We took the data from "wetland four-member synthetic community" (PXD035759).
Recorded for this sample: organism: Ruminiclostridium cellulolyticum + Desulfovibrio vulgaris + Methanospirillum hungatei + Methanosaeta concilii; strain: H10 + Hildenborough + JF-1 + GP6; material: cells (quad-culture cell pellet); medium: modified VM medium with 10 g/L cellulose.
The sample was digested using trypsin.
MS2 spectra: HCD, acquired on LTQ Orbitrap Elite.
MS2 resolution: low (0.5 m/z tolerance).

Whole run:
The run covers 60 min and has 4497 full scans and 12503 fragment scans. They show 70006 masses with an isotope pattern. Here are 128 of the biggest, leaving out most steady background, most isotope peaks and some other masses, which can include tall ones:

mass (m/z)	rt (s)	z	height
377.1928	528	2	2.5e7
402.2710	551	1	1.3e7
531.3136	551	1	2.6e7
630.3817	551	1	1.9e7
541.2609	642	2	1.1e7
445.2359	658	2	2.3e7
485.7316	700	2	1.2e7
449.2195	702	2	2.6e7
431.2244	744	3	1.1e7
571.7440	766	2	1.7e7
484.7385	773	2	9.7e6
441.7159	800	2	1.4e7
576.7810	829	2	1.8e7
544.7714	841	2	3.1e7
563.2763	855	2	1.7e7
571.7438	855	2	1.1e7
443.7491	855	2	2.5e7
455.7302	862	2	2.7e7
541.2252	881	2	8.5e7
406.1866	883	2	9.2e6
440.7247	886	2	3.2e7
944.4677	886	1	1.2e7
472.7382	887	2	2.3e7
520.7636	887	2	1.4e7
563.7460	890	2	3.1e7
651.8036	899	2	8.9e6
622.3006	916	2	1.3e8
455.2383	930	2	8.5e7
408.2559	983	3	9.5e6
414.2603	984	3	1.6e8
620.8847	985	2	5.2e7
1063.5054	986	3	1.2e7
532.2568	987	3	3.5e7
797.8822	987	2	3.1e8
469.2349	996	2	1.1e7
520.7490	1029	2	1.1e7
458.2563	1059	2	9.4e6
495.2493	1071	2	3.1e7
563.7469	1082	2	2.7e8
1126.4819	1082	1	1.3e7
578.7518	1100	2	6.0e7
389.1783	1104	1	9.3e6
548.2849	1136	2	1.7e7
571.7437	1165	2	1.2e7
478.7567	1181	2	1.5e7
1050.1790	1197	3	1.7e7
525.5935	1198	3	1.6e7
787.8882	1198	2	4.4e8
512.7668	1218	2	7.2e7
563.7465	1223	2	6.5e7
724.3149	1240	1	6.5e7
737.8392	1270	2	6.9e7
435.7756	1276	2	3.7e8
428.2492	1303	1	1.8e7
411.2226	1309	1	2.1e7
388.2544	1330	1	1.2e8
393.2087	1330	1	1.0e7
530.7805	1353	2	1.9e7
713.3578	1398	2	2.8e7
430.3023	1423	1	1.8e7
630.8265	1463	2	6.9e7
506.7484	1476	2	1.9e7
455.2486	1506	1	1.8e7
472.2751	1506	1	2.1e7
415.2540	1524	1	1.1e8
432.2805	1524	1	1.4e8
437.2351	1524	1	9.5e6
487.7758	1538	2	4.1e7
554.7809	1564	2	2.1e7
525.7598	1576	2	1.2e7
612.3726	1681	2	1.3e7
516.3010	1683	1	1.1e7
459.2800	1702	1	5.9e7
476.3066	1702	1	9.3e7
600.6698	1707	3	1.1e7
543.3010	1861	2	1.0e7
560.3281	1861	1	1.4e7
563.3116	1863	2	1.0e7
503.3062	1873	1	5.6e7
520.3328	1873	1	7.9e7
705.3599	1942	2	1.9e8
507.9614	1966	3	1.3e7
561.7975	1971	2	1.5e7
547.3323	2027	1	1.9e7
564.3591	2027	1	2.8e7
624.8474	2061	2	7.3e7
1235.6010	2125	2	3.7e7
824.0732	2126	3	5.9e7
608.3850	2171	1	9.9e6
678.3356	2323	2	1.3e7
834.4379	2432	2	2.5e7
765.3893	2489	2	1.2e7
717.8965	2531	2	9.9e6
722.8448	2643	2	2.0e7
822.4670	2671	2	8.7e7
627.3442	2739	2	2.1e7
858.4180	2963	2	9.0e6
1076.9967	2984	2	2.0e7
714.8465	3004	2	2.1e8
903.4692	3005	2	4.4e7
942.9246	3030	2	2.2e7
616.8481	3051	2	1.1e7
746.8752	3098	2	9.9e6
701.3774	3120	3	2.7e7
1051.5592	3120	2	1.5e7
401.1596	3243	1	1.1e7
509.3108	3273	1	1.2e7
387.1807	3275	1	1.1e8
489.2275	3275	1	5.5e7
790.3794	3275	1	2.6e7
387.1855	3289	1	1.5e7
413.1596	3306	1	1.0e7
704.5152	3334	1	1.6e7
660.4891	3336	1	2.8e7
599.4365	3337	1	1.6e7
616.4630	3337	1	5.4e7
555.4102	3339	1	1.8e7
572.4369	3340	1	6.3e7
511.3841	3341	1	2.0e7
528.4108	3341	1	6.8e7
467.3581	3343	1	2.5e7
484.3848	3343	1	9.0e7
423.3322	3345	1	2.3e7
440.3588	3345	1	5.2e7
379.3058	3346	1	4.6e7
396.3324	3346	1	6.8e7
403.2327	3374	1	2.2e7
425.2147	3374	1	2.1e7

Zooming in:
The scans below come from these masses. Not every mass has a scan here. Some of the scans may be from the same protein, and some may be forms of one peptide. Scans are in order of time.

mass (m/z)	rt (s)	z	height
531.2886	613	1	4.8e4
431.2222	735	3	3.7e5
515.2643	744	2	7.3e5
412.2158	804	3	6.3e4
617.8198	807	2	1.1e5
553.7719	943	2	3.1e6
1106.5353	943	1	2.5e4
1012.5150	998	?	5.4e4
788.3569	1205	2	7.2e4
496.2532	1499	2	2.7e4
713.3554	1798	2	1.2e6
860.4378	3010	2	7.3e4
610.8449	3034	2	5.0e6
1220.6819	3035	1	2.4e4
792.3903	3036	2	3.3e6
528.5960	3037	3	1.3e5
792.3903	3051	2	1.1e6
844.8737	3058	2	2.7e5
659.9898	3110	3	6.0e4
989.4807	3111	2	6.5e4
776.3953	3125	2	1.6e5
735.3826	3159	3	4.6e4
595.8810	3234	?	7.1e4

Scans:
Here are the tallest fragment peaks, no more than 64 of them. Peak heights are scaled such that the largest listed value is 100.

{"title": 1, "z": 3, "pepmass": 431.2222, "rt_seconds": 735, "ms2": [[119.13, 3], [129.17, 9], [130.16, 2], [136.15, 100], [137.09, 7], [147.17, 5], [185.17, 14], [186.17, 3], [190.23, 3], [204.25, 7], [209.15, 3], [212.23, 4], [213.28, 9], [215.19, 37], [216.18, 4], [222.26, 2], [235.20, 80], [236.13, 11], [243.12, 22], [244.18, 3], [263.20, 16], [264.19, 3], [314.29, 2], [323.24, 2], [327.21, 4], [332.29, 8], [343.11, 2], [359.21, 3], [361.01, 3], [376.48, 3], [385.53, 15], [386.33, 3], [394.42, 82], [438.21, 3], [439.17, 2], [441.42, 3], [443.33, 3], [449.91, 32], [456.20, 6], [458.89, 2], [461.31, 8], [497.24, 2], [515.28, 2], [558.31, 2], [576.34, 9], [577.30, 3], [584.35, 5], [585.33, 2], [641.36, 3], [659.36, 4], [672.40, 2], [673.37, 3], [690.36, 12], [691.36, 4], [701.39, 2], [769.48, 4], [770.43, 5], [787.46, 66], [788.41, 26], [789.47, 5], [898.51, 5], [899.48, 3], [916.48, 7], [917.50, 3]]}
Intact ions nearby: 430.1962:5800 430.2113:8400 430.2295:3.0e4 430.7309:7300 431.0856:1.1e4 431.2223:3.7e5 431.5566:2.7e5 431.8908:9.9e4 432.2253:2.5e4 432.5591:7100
Explained peaks:
129.17  y1-H2O
136.15  Imm-Y
147.17  y1
204.25  y2
235.20  a2
263.20  b2
314.29  y3-H2O
332.29  y3
385.53  y7-H2O++
394.42  y7++
443.33  y4-H2O
449.91  y8-H2O++
458.89  y8++
461.31  y4
515.28  y9++
576.34  y5
577.30  y5 M+1
584.35  b5-H2O
585.33  b5-H2O M+1
673.37  y6-NH3
690.36  y6
691.36  y6 M+1
769.48  y7-H2O
770.43  y7-NH3
787.46  y7
788.41  y7 M+1
898.51  y8-H2O
916.48  y8
917.50  y8 M+1
Assignment: YVIEPNDEKGK (very high)
Protein: Extracellular solute-binding protein family 1 (Ccel_2112, B8I424)

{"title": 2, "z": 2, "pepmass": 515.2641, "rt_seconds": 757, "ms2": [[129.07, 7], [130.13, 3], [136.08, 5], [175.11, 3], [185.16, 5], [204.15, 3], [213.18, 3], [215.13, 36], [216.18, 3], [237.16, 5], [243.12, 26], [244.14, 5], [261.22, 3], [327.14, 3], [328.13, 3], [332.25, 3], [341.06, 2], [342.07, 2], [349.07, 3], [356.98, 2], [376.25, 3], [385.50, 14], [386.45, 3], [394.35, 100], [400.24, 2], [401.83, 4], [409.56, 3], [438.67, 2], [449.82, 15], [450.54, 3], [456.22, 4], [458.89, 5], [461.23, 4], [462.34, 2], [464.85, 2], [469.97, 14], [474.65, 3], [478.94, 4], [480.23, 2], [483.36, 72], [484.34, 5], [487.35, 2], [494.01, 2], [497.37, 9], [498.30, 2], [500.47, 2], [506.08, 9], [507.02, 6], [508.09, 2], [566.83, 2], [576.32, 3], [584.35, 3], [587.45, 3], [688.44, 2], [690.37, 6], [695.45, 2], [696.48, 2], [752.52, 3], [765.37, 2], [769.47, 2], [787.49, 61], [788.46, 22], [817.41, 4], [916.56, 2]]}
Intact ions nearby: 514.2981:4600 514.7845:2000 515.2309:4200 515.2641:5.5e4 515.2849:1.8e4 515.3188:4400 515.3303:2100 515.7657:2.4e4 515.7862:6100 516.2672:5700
Relative to scan 1, this peptide measures about 262.13 Da lighter. Recurring here: that scan's y2, y3, y4, y5, y6, y7, y7++ and y8.
Explained peaks:
129.07  y1-H2O
204.15  y2
215.13  a2
243.12  b2
332.25  y3
385.50  y7-H2O++
394.35  y7++
449.82  y8-H2O++
461.23  y4
506.08  p-H2O++
576.32  y5
690.37  y6
769.47  y7-H2O
787.49  y7
788.46  y7 M+1
916.56  y8
Assignment: IEPNDEKGK (very high)
Protein: Extracellular solute-binding protein family 1 (Ccel_2112, B8I424)

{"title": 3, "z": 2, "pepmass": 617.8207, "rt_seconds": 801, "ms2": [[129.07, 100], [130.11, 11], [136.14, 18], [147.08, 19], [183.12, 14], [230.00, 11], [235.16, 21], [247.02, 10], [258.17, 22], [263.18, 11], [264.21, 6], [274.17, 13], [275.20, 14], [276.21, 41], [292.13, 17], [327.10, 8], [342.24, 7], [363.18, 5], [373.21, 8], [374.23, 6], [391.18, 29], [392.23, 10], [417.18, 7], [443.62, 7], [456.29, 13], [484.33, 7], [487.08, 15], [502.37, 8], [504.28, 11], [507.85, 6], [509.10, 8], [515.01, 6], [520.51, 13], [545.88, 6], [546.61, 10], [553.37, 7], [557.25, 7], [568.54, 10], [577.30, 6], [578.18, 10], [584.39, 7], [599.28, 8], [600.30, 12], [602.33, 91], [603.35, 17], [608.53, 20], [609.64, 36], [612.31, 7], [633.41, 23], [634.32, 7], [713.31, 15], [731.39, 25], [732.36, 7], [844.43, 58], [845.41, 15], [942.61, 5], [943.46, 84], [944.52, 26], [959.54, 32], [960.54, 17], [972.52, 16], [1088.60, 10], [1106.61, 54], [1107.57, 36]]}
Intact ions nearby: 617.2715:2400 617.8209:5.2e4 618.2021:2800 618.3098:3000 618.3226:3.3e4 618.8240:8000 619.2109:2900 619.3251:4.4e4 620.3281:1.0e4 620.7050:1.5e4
Explained peaks:
129.07  y1-H2O
136.14  Imm-Y
147.08  y1
258.17  y2-H2O
274.17  b2-H2O
275.20  b2-NH3
276.21  y2
292.13  b2
363.18  a3
373.21  b3-H2O or y3-H2O
391.18  y3 or b3
504.28  b4
584.39  y5-H2O
602.33  y5
603.35  y5 M+1
609.64  p-NH3++
633.41  b5
634.32  b5 M+1
713.31  y6-H2O
731.39  y6
732.36  y6 M+1
844.43  y7
845.41  y7 M+1
942.61  b8-NH3
943.46  y8
944.52  y8 M+1
959.54  b8
960.54  b8 M+1
1088.60  b9
1106.61  y9
1107.57  y9 M+1
Assignment: KYVIEPNDEK (very high)
Protein: Extracellular solute-binding protein family 1 (Ccel_2112, B8I424)

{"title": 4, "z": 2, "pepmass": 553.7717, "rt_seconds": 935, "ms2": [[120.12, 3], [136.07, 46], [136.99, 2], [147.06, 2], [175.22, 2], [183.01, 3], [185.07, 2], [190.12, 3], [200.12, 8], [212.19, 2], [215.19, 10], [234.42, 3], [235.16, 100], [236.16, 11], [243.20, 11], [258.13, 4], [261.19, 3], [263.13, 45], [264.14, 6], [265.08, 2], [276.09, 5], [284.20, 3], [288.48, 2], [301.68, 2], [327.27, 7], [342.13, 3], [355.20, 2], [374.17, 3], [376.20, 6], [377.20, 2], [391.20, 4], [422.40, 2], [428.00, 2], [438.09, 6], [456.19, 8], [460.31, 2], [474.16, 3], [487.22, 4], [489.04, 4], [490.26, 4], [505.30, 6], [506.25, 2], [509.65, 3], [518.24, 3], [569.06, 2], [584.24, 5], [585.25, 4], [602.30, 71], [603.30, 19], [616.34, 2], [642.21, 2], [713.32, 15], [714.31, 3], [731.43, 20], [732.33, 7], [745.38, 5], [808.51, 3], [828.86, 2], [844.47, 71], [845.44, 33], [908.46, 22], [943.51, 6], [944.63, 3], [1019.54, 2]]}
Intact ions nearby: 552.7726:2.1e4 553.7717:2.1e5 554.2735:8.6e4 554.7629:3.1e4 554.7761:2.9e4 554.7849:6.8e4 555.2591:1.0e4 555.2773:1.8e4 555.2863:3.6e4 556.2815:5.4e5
Compared with scan 3, the neutral mass is about 128.10 Da lighter. Recurring here: that scan's y1, y2, y5, y6 and y7. Shifted by that mass: scan 3's b4 to 376.20 (b3 here).
Explained peaks:
147.06  y1
235.16  a2
258.13  y2-H2O
263.13  b2
276.09  y2
374.17  y3-NH3
376.20  b3
377.20  b3 M+1
391.20  y3
602.30  y5
603.30  y5 M+1
713.32  y6-H2O
731.43  y6
732.33  y6 M+1
844.47  y7
845.44  y7 M+1
Assignment: YVIEPNDEK (very high)
Protein: Extracellular solute-binding protein family 1 (Ccel_2112, B8I424)

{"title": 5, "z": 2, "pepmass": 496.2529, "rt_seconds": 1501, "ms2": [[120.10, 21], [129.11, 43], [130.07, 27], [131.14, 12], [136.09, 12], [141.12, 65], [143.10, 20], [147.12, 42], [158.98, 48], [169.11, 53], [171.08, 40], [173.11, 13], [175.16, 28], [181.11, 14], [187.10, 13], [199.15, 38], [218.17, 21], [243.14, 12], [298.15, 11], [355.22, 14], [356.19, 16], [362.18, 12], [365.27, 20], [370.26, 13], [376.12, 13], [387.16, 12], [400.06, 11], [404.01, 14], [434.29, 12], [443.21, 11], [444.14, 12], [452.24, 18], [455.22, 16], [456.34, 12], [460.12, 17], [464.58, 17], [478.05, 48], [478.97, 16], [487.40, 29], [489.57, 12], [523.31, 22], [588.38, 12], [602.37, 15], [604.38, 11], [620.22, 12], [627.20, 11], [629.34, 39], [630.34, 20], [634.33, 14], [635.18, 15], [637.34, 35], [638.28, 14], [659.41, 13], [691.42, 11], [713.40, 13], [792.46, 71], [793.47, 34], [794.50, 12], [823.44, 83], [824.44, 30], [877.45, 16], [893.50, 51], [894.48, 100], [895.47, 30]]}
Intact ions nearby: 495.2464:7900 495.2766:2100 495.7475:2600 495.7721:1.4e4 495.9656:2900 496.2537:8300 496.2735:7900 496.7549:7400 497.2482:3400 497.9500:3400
Explained peaks:
120.10  Imm-F
129.11  y1-H2O
141.12  a2
147.12  y1
158.98  Imm-W
169.11  b2
218.17  y2
355.22  b3
365.27  y3
434.29  y4-H2O
452.24  y4
487.40  p-H2O++
523.31  y5
637.34  y6
638.28  y6 M+1
823.44  y7
824.44  y7 M+1
877.45  y8-NH3
894.48  y8
895.47  y8 M+1
Assignment: PAWNASFAK (very high)
Protein: Extracellular solute-binding protein family 1 (Ccel_2112, B8I424)

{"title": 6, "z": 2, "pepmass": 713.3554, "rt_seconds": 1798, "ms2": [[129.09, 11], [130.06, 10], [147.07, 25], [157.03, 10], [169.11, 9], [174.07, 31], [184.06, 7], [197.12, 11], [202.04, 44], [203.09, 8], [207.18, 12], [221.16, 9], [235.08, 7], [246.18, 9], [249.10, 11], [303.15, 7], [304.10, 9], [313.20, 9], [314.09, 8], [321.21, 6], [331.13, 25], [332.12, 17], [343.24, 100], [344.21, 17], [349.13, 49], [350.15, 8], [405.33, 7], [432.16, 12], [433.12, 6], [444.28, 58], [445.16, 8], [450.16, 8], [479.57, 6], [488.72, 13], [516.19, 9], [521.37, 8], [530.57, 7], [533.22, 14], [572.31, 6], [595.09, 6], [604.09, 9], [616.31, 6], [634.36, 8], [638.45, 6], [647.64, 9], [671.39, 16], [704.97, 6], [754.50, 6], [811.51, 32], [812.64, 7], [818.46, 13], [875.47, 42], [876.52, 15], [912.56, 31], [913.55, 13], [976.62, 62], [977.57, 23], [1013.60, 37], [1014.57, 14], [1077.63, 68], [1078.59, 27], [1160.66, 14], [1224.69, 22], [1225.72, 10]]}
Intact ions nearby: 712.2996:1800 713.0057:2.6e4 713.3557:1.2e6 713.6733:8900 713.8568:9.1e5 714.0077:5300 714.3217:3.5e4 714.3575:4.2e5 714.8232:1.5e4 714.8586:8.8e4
Explained peaks:
129.09  y1-H2O
147.07  y1
174.07  a2
184.06  b2-H2O
202.04  b2
246.18  y2
321.21  a3
331.13  b3-H2O
343.24  y3
349.13  b3
350.15  b3 M+1
432.16  b4-H2O
444.28  y4
445.16  y4 M+1
450.16  b4
488.72  y9++
533.22  b5-H2O
671.39  y6
818.46  y7
875.47  y8
876.52  y8 M+1
976.62  y9
977.57  y9 M+1
1077.63  y10
1078.59  y10 M+1
1224.69  y11
1225.72  y11 M+1
Assignment: NSFTTGM(+15.99)NITPVK (very high)
Protein: Extracellular solute-binding protein family 1 (Ccel_2112, B8I424)

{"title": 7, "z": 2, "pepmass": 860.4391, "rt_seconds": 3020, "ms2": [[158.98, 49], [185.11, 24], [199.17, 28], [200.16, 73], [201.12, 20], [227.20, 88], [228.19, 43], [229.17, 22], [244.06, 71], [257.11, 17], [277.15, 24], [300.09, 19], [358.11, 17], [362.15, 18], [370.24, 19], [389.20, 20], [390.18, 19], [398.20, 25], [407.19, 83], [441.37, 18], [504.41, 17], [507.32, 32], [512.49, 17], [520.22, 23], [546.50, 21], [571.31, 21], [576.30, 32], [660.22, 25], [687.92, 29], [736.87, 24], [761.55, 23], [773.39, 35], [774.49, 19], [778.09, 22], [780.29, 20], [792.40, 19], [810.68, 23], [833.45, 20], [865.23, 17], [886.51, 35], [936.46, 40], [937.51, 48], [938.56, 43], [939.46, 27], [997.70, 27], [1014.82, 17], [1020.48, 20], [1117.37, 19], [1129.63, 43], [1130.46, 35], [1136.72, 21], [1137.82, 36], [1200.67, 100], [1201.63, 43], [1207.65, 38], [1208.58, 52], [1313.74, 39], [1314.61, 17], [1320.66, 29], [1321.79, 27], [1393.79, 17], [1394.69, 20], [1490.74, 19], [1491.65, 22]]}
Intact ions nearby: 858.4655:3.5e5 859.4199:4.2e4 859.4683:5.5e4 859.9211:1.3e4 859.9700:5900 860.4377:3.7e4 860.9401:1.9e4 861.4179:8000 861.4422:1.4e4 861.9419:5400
Explained peaks:
244.06  b2
389.20  b3-H2O
407.19  b3
520.22  b4
660.22  y6
773.39  y7
774.49  y7 M+1
886.51  y8
1129.63  y10
1130.46  y10 M+1
1200.67  y11
1201.63  y11 M+1
1313.74  y12
1314.61  y12 M+1
Assignment: WGYIADQILNENGVK (very high)
Protein: Extracellular solute-binding protein family 1 (Ccel_2112, B8I424)

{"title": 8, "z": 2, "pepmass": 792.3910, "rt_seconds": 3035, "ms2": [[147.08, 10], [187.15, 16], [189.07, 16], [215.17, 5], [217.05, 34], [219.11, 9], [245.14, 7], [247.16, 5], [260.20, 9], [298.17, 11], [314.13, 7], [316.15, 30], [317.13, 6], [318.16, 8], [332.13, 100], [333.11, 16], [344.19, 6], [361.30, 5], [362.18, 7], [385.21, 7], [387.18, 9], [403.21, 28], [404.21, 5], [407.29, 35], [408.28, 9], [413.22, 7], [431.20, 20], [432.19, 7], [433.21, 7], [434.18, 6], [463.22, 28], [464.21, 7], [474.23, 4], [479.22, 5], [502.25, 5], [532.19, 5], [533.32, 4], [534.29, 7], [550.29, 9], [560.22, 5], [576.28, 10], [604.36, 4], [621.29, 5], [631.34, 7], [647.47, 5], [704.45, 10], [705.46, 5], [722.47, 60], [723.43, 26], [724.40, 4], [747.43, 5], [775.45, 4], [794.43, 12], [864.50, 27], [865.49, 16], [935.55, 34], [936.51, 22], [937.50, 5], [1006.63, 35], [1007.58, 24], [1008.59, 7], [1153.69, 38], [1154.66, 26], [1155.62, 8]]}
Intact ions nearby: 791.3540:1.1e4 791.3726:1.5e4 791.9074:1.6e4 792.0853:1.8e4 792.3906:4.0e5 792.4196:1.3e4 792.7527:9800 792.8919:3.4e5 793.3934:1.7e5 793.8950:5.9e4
Explained peaks:
147.08  y1
189.07  a2
217.05  b2
260.20  y2
314.13  b3-H2O
332.13  b3
403.21  a4
407.29  y3
408.28  y3 M+1
413.22  b4-H2O
431.20  b4
432.19  b4 M+1
550.29  a5
560.22  b5-H2O
621.29  a6
631.34  b6-H2O
704.45  y5-H2O
722.47  y5
723.43  y5 M+1
775.45  y6-H2O
864.50  y7
865.49  y7 M+1
935.55  y8
936.51  y8 M+1
1006.63  y9
1007.58  y9 M+1
1153.69  y10
1154.66  y10 M+1
Assignment: SEDVFAAAAPW(+31.99)FLK (high)
Protein: Extracellular solute-binding protein family 1 (Ccel_2112, B8I424)

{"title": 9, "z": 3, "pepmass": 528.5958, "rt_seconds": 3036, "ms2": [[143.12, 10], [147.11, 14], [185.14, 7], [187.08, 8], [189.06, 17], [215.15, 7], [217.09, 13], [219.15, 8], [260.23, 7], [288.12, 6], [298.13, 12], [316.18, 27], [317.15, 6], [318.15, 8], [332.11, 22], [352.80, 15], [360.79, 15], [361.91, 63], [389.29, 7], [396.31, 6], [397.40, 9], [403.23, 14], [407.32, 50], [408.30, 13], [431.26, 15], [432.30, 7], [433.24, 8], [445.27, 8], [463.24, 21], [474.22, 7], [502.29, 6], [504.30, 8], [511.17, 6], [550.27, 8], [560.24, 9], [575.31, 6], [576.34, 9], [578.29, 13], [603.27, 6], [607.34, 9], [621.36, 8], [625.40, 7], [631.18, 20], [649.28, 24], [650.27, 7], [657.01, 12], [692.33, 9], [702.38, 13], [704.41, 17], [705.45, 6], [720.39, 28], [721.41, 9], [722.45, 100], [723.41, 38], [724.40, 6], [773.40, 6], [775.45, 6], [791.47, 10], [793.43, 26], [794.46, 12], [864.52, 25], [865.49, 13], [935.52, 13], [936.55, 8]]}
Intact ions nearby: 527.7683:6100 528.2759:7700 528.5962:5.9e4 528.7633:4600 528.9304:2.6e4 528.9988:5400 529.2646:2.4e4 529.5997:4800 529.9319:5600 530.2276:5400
The same neutral mass as scan 8, in a different charge state and at about the same time. Shared peaks include that scan's b3, b4, y1, y2, y3, y5, y7 and y8.
Explained peaks:
147.11  y1
189.06  a2
217.09  b2
260.23  y2
332.11  b3
360.79  b7++
361.91  y5++
389.29  y3-H2O
396.31  b8++
397.40  y6++
403.23  a4
407.32  y3
408.30  y3 M+1
431.26  b4
550.27  a5
560.24  b5-H2O
578.29  b5
607.34  y4-H2O
621.36  a6
625.40  y4
649.28  b6
650.27  b6 M+1
702.38  b7-H2O
704.41  y5-H2O
720.39  b7
721.41  b7 M+1
722.45  y5
723.41  y5 M+1
773.40  b8-H2O
775.45  y6-H2O
791.47  b8
793.43  y6
794.46  y6 M+1
864.52  y7
865.49  y7 M+1
935.52  y8
936.55  y8 M+1
Assignment: SEDVFAAAAPW(+31.99)FLK (high)
Protein: Extracellular solute-binding protein family 1 (Ccel_2112, B8I424)

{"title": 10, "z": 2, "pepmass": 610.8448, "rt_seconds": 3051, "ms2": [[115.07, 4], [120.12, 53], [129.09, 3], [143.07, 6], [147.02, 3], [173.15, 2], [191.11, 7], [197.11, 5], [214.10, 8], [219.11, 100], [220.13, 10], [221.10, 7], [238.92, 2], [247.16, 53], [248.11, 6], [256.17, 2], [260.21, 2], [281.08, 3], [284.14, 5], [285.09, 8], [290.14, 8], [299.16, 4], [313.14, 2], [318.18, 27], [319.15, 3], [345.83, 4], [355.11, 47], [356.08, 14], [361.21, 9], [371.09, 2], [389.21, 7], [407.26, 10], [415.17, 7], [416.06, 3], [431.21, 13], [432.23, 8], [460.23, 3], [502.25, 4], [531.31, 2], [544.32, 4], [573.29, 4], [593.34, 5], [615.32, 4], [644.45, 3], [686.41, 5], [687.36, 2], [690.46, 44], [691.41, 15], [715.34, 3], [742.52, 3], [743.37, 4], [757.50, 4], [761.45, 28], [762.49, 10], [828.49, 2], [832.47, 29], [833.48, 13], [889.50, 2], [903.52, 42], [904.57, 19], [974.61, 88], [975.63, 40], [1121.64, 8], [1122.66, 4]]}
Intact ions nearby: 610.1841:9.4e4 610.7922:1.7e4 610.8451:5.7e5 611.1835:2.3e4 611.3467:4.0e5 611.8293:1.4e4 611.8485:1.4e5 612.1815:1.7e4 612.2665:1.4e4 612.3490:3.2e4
Compared with scan 9, the neutral mass is about 363.09 Da lighter. Recurring here: scan 9's y1, y2 and y3.
Explained peaks:
120.12  Imm-F
129.09  y1-H2O
147.02  y1
219.11  a2
247.16  b2
260.21  y2
290.14  a3
318.18  b3
345.83  y5++
361.21  a4
389.21  b4
407.26  y3
460.23  b5
531.31  b6
593.34  y4
690.46  y5
691.41  y5 M+1
761.45  y6
762.49  y6 M+1
832.47  y7
833.48  y7 M+1
903.52  y8
904.57  y8 M+1
974.61  y9
975.63  y9 M+1
1121.64  y10
1122.66  y10 M+1
Assignment: VFAAAAPWFLK (very high)
Protein: Extracellular solute-binding protein family 1 (Ccel_2112, B8I424)

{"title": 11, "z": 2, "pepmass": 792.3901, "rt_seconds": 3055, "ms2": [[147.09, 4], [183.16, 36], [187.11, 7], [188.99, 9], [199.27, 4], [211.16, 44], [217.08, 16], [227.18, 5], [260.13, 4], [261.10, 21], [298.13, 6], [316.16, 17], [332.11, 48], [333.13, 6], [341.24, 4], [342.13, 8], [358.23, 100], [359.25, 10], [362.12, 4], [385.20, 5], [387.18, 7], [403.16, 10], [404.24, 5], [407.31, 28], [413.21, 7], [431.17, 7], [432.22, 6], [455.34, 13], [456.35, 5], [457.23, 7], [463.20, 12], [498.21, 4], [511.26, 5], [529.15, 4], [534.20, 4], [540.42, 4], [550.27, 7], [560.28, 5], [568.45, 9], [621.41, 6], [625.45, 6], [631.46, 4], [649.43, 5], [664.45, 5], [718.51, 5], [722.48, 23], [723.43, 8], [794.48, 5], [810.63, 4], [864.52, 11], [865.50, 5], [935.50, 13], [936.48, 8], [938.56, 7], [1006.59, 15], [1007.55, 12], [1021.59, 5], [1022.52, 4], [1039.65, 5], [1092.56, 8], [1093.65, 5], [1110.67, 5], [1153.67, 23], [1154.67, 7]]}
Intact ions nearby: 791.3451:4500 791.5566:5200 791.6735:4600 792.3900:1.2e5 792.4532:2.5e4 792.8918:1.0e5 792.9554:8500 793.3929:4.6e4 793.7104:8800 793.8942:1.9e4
Same neutral mass as scan 9, at another charge and at about the same time. Shared peaks include scan 9's b6, y1, y2, y3, y4, y5, y7 and y8.
Explained peaks:
147.09  y1
188.99  a2
217.08  b2
260.13  y2
332.11  b3
403.16  a4
407.31  y3
413.21  b4-H2O
431.17  b4
550.27  a5
560.28  b5-H2O
621.41  a6
625.45  y4
631.46  b6-H2O
649.43  b6
722.48  y5
723.43  y5 M+1
864.52  y7
865.50  y7 M+1
935.50  y8
936.48  y8 M+1
1006.59  y9
1007.55  y9 M+1
1153.67  y10
1154.67  y10 M+1
Assignment: SEDVFAAAAPW(+31.99)FLK (high)
Protein: Extracellular solute-binding protein family 1 (Ccel_2112, B8I424)

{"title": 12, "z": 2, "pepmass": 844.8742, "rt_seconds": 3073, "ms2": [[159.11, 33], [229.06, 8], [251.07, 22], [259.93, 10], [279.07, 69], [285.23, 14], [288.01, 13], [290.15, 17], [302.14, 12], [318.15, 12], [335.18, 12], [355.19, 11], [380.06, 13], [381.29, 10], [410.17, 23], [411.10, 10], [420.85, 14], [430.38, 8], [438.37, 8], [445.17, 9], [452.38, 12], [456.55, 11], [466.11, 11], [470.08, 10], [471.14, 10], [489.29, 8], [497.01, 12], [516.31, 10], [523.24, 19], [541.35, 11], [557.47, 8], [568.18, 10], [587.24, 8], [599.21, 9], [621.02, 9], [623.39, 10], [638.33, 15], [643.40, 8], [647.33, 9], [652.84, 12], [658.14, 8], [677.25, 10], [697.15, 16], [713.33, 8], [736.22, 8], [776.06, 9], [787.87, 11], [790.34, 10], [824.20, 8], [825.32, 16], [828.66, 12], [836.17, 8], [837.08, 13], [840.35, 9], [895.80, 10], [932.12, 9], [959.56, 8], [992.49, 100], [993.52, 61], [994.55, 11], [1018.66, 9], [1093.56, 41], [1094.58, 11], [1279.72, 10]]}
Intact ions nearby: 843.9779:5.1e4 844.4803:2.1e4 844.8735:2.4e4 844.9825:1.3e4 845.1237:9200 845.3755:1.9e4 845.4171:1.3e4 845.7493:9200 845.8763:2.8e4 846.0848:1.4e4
Explained peaks:
159.11  Imm-W
251.07  a2
279.07  b2
410.17  b3
452.38  y4
497.01  y9++
523.24  y5
568.18  a4
638.33  y6
836.17  p-H2O++
992.49  y9
993.52  y9 M+1
1093.56  y10
1094.58  y10 M+1
1279.72  y11
Assignment: YDMWTPAWN(+0.98)ASFAK (very high)
Protein: Extracellular solute-binding protein family 1 (Ccel_2112, B8I424)

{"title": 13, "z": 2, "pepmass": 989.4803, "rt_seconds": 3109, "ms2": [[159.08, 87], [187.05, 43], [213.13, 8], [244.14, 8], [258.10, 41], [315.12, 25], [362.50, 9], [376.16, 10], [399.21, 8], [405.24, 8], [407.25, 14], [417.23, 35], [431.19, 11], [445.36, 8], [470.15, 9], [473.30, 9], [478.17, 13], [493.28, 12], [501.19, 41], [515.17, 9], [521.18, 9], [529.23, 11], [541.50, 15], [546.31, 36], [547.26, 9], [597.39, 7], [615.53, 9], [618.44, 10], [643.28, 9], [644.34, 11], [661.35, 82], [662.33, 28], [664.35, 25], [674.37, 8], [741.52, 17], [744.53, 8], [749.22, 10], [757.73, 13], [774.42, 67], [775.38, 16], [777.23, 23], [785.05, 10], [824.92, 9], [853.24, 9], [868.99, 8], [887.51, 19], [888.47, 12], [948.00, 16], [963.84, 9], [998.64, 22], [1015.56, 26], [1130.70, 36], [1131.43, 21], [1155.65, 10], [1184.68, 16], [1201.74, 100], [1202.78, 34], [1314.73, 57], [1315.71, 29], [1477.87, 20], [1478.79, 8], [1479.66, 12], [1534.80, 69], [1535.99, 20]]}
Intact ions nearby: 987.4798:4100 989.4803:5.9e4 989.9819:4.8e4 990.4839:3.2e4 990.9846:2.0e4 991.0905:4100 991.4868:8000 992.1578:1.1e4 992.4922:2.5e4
Explained peaks:
187.05  b2
258.10  b3
399.21  y4-H2O
417.23  y4
473.30  a5
501.19  b5
529.23  y5-NH3
546.31  y5
547.26  y5 M+1
643.28  y6-H2O
644.34  y6-NH3
661.35  y6
662.33  y6 M+1
664.35  b6
774.42  y7
775.38  y7 M+1
777.23  b7
887.51  y8
888.47  y8 M+1
1015.56  y9
1130.70  y10
1184.68  y11-NH3
1201.74  y11
1202.78  y11 M+1
1314.73  y12
1315.71  y12 M+1
1477.87  y13
1478.79  y13 M+1
1534.80  y14
1535.99  y14 M+1
Assignment: DAAWGYIADQILN(+0.98)ENGVK (high) or DAAWGYIADQILNEN(+0.98)GVK (very low)
Too few site-determining ions to place the modification firmly.
Protein: Extracellular solute-binding protein family 1 (Ccel_2112, B8I424)

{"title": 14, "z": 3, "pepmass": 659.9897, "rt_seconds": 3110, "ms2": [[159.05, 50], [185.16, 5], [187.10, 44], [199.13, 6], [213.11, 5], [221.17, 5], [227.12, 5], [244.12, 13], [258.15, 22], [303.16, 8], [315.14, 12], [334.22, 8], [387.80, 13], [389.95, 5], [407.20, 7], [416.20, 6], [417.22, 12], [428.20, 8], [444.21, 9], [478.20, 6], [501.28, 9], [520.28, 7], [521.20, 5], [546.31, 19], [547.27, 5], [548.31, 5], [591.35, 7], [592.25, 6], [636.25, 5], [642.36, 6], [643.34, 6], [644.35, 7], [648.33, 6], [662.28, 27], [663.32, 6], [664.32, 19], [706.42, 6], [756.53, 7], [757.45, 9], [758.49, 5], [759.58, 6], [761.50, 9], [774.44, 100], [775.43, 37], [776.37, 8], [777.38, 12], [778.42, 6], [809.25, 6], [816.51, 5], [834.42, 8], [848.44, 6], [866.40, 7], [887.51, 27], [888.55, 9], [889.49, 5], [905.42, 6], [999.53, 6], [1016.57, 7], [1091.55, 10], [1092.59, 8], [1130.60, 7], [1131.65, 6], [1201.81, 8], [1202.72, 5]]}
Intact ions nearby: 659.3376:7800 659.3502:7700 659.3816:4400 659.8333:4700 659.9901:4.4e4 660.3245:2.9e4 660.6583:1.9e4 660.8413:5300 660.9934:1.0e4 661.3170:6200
The same neutral mass as scan 13, at another charge and at about the same time. Recurring here: scan 13's b6, b7, y4, y5, y7, y8, y10 and y11.
Explained peaks:
159.05  Imm-W
187.10  b2
258.15  b3
303.16  y3
387.80  y7++
416.20  a4
417.22  y4
444.21  b4
501.28  b5
546.31  y5
547.27  y5 M+1
644.35  y6-NH3
664.32  b6
757.45  y7-NH3
758.49  y7-NH3 M+1
774.44  y7
775.43  y7 M+1
777.38  b7
778.42  b7 M+1
848.44  b8
887.51  y8
888.55  y8 M+1
1091.55  b10
1092.59  b10 M+1
1130.60  y10
1131.65  y10 M+1
1201.81  y11
1202.72  y11 M+1
Assignment: DAAWGYIADQILN(+0.98)ENGVK (moderate) or DAAWGYIADQILNEN(+0.98)GVK (very low)
Too few site-determining ions to place the modification firmly.
Protein: Extracellular solute-binding protein family 1 (Ccel_2112, B8I424)

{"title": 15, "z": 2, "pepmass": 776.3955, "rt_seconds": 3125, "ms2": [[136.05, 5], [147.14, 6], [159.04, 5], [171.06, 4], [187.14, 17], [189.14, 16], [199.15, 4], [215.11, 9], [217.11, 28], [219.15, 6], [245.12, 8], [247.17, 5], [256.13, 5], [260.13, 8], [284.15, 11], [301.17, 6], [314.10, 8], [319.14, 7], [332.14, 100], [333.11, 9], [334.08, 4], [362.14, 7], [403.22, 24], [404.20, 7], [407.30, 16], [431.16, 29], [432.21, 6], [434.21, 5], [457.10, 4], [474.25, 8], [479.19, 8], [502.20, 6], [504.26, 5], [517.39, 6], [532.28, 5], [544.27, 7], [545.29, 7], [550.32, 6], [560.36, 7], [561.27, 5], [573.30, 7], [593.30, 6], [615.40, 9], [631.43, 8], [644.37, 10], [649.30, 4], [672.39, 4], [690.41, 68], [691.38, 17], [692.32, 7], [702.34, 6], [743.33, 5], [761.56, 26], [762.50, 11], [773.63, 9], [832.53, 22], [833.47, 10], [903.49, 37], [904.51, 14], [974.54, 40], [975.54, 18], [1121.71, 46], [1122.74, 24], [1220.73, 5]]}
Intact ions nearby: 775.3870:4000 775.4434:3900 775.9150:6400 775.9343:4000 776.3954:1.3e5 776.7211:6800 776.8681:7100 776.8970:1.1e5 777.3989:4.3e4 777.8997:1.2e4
Relative to scan 9, this peptide measures about 31.99 Da lighter. Recurring here: scan 9's b2, b3, b4, b6, y1, y2 and y3. Shifted by that mass: scan 9's y4 to 593.30, y5 to 690.41, y6 to 761.56, y7 to 832.53, y8 to 903.49.
Explained peaks:
147.14  y1
159.04  Imm-W
189.14  a2
199.15  b2-H2O
217.11  b2
260.13  y2
314.10  b3-H2O
332.14  b3
403.22  a4
407.30  y3
431.16  b4
432.21  b4 M+1
550.32  a5
560.36  b5-H2O
593.30  y4
631.43  b6-H2O
649.30  b6
672.39  y5-H2O
690.41  y5
691.38  y5 M+1
702.34  b7-H2O
761.56  y6
762.50  y6 M+1
832.53  y7
833.47  y7 M+1
903.49  y8
904.51  y8 M+1
974.54  y9
975.54  y9 M+1
1121.71  y10
1122.74  y10 M+1
1220.73  y11
Assignment: SEDVFAAAAPWFLK (very high)
Protein: Extracellular solute-binding protein family 1 (Ccel_2112, B8I424)

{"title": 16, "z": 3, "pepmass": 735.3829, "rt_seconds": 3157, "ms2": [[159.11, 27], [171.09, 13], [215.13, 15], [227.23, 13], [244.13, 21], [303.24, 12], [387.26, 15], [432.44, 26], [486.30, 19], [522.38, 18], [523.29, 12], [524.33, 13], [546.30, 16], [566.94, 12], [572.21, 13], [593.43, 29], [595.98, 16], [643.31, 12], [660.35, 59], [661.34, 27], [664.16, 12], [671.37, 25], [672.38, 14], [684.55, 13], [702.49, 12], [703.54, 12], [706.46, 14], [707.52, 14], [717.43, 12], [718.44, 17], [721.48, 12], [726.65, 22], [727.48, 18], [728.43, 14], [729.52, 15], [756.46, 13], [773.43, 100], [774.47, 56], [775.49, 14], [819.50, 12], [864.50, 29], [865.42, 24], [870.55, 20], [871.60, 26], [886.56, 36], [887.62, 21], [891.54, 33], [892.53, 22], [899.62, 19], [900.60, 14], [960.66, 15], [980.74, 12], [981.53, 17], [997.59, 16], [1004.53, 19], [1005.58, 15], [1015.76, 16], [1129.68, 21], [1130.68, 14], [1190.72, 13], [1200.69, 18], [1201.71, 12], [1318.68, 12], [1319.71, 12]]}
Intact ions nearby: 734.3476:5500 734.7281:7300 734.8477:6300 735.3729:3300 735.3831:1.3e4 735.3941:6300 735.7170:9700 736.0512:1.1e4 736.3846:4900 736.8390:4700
Relative to scan 7, this peptide measures about 484.26 Da heavier. Recurring here: that scan's y6, y7, y8, y10 and y11. Moved by the same mass: that scan's b3 to 891.54 (b8 here), b4 to 1004.53 (b9 here).
Explained peaks:
159.11  Imm-W
303.24  y3
387.26  y7++
546.30  y5
595.98  b11++
660.35  y6
661.34  y6 M+1
671.37  b6
672.38  b6 M+1
707.52  b13-H2O++
729.52  p-H2O+++
756.46  y7-NH3
773.43  y7
774.47  y7 M+1
886.56  y8
887.62  y8 M+1
891.54  b8
892.53  b8 M+1
997.59  y9-NH3
1004.53  b9
1005.58  b9 M+1
1129.68  y10
1130.68  y10 M+1
1190.72  b11
1200.69  y11
1201.71  y11 M+1
1318.68  b12
1319.71  b12 M+1
Assignment: VKDAAWGYIADQILNENGVK (very high)
Protein: Extracellular solute-binding protein family 1 (Ccel_2112, B8I424)

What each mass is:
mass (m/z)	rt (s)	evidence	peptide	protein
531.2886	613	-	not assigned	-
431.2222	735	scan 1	YVIEPNDEKGK	Extracellular solute-binding protein family 1 (B8I424)
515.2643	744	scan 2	IEPNDEKGK	Extracellular solute-binding protein family 1 (B8I424)
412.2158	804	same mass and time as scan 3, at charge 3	KYVIEPNDEK	Extracellular solute-binding protein family 1 (B8I424)
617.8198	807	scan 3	KYVIEPNDEK	Extracellular solute-binding protein family 1 (B8I424)
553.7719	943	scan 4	YVIEPNDEK	Extracellular solute-binding protein family 1 (B8I424)
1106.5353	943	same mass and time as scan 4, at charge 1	YVIEPNDEK	Extracellular solute-binding protein family 1 (B8I424)
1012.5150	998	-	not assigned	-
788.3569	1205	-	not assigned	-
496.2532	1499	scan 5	PAWNASFAK	Extracellular solute-binding protein family 1 (B8I424)
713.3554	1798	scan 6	NSFTTGM(+15.99)NITPVK	Extracellular solute-binding protein family 1 (B8I424)
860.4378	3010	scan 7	WGYIADQILNENGVK	Extracellular solute-binding protein family 1 (B8I424)
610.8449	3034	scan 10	VFAAAAPWFLK	Extracellular solute-binding protein family 1 (B8I424)
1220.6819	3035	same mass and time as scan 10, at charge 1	VFAAAAPWFLK	Extracellular solute-binding protein family 1 (B8I424)
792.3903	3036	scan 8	SEDVFAAAAPW(+31.99)FLK	Extracellular solute-binding protein family 1 (B8I424)
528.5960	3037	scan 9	SEDVFAAAAPW(+31.99)FLK	Extracellular solute-binding protein family 1 (B8I424)
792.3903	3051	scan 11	SEDVFAAAAPW(+31.99)FLK	Extracellular solute-binding protein family 1 (B8I424)
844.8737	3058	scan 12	YDMWTPAWN(+0.98)ASFAK	Extracellular solute-binding protein family 1 (B8I424)
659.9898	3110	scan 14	DAAWGYIADQILN(+0.98)ENGVK (site uncertain)	Extracellular solute-binding protein family 1 (B8I424)
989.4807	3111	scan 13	DAAWGYIADQILN(+0.98)ENGVK (site uncertain)	Extracellular solute-binding protein family 1 (B8I424)
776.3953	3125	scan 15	SEDVFAAAAPWFLK	Extracellular solute-binding protein family 1 (B8I424)
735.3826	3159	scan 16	VKDAAWGYIADQILNENGVK	Extracellular solute-binding protein family 1 (B8I424)
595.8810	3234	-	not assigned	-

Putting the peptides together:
- Scans 1, 2, 3, 4, 5, 6, 7, 8, 9, 10, 11, 12, 13, 14, 15 and 16: 12 peptides of Extracellular solute-binding protein family 1 (Ccel_2112, B8I424). These scans cover residues 271-309 and 337-369 of its 449 residues.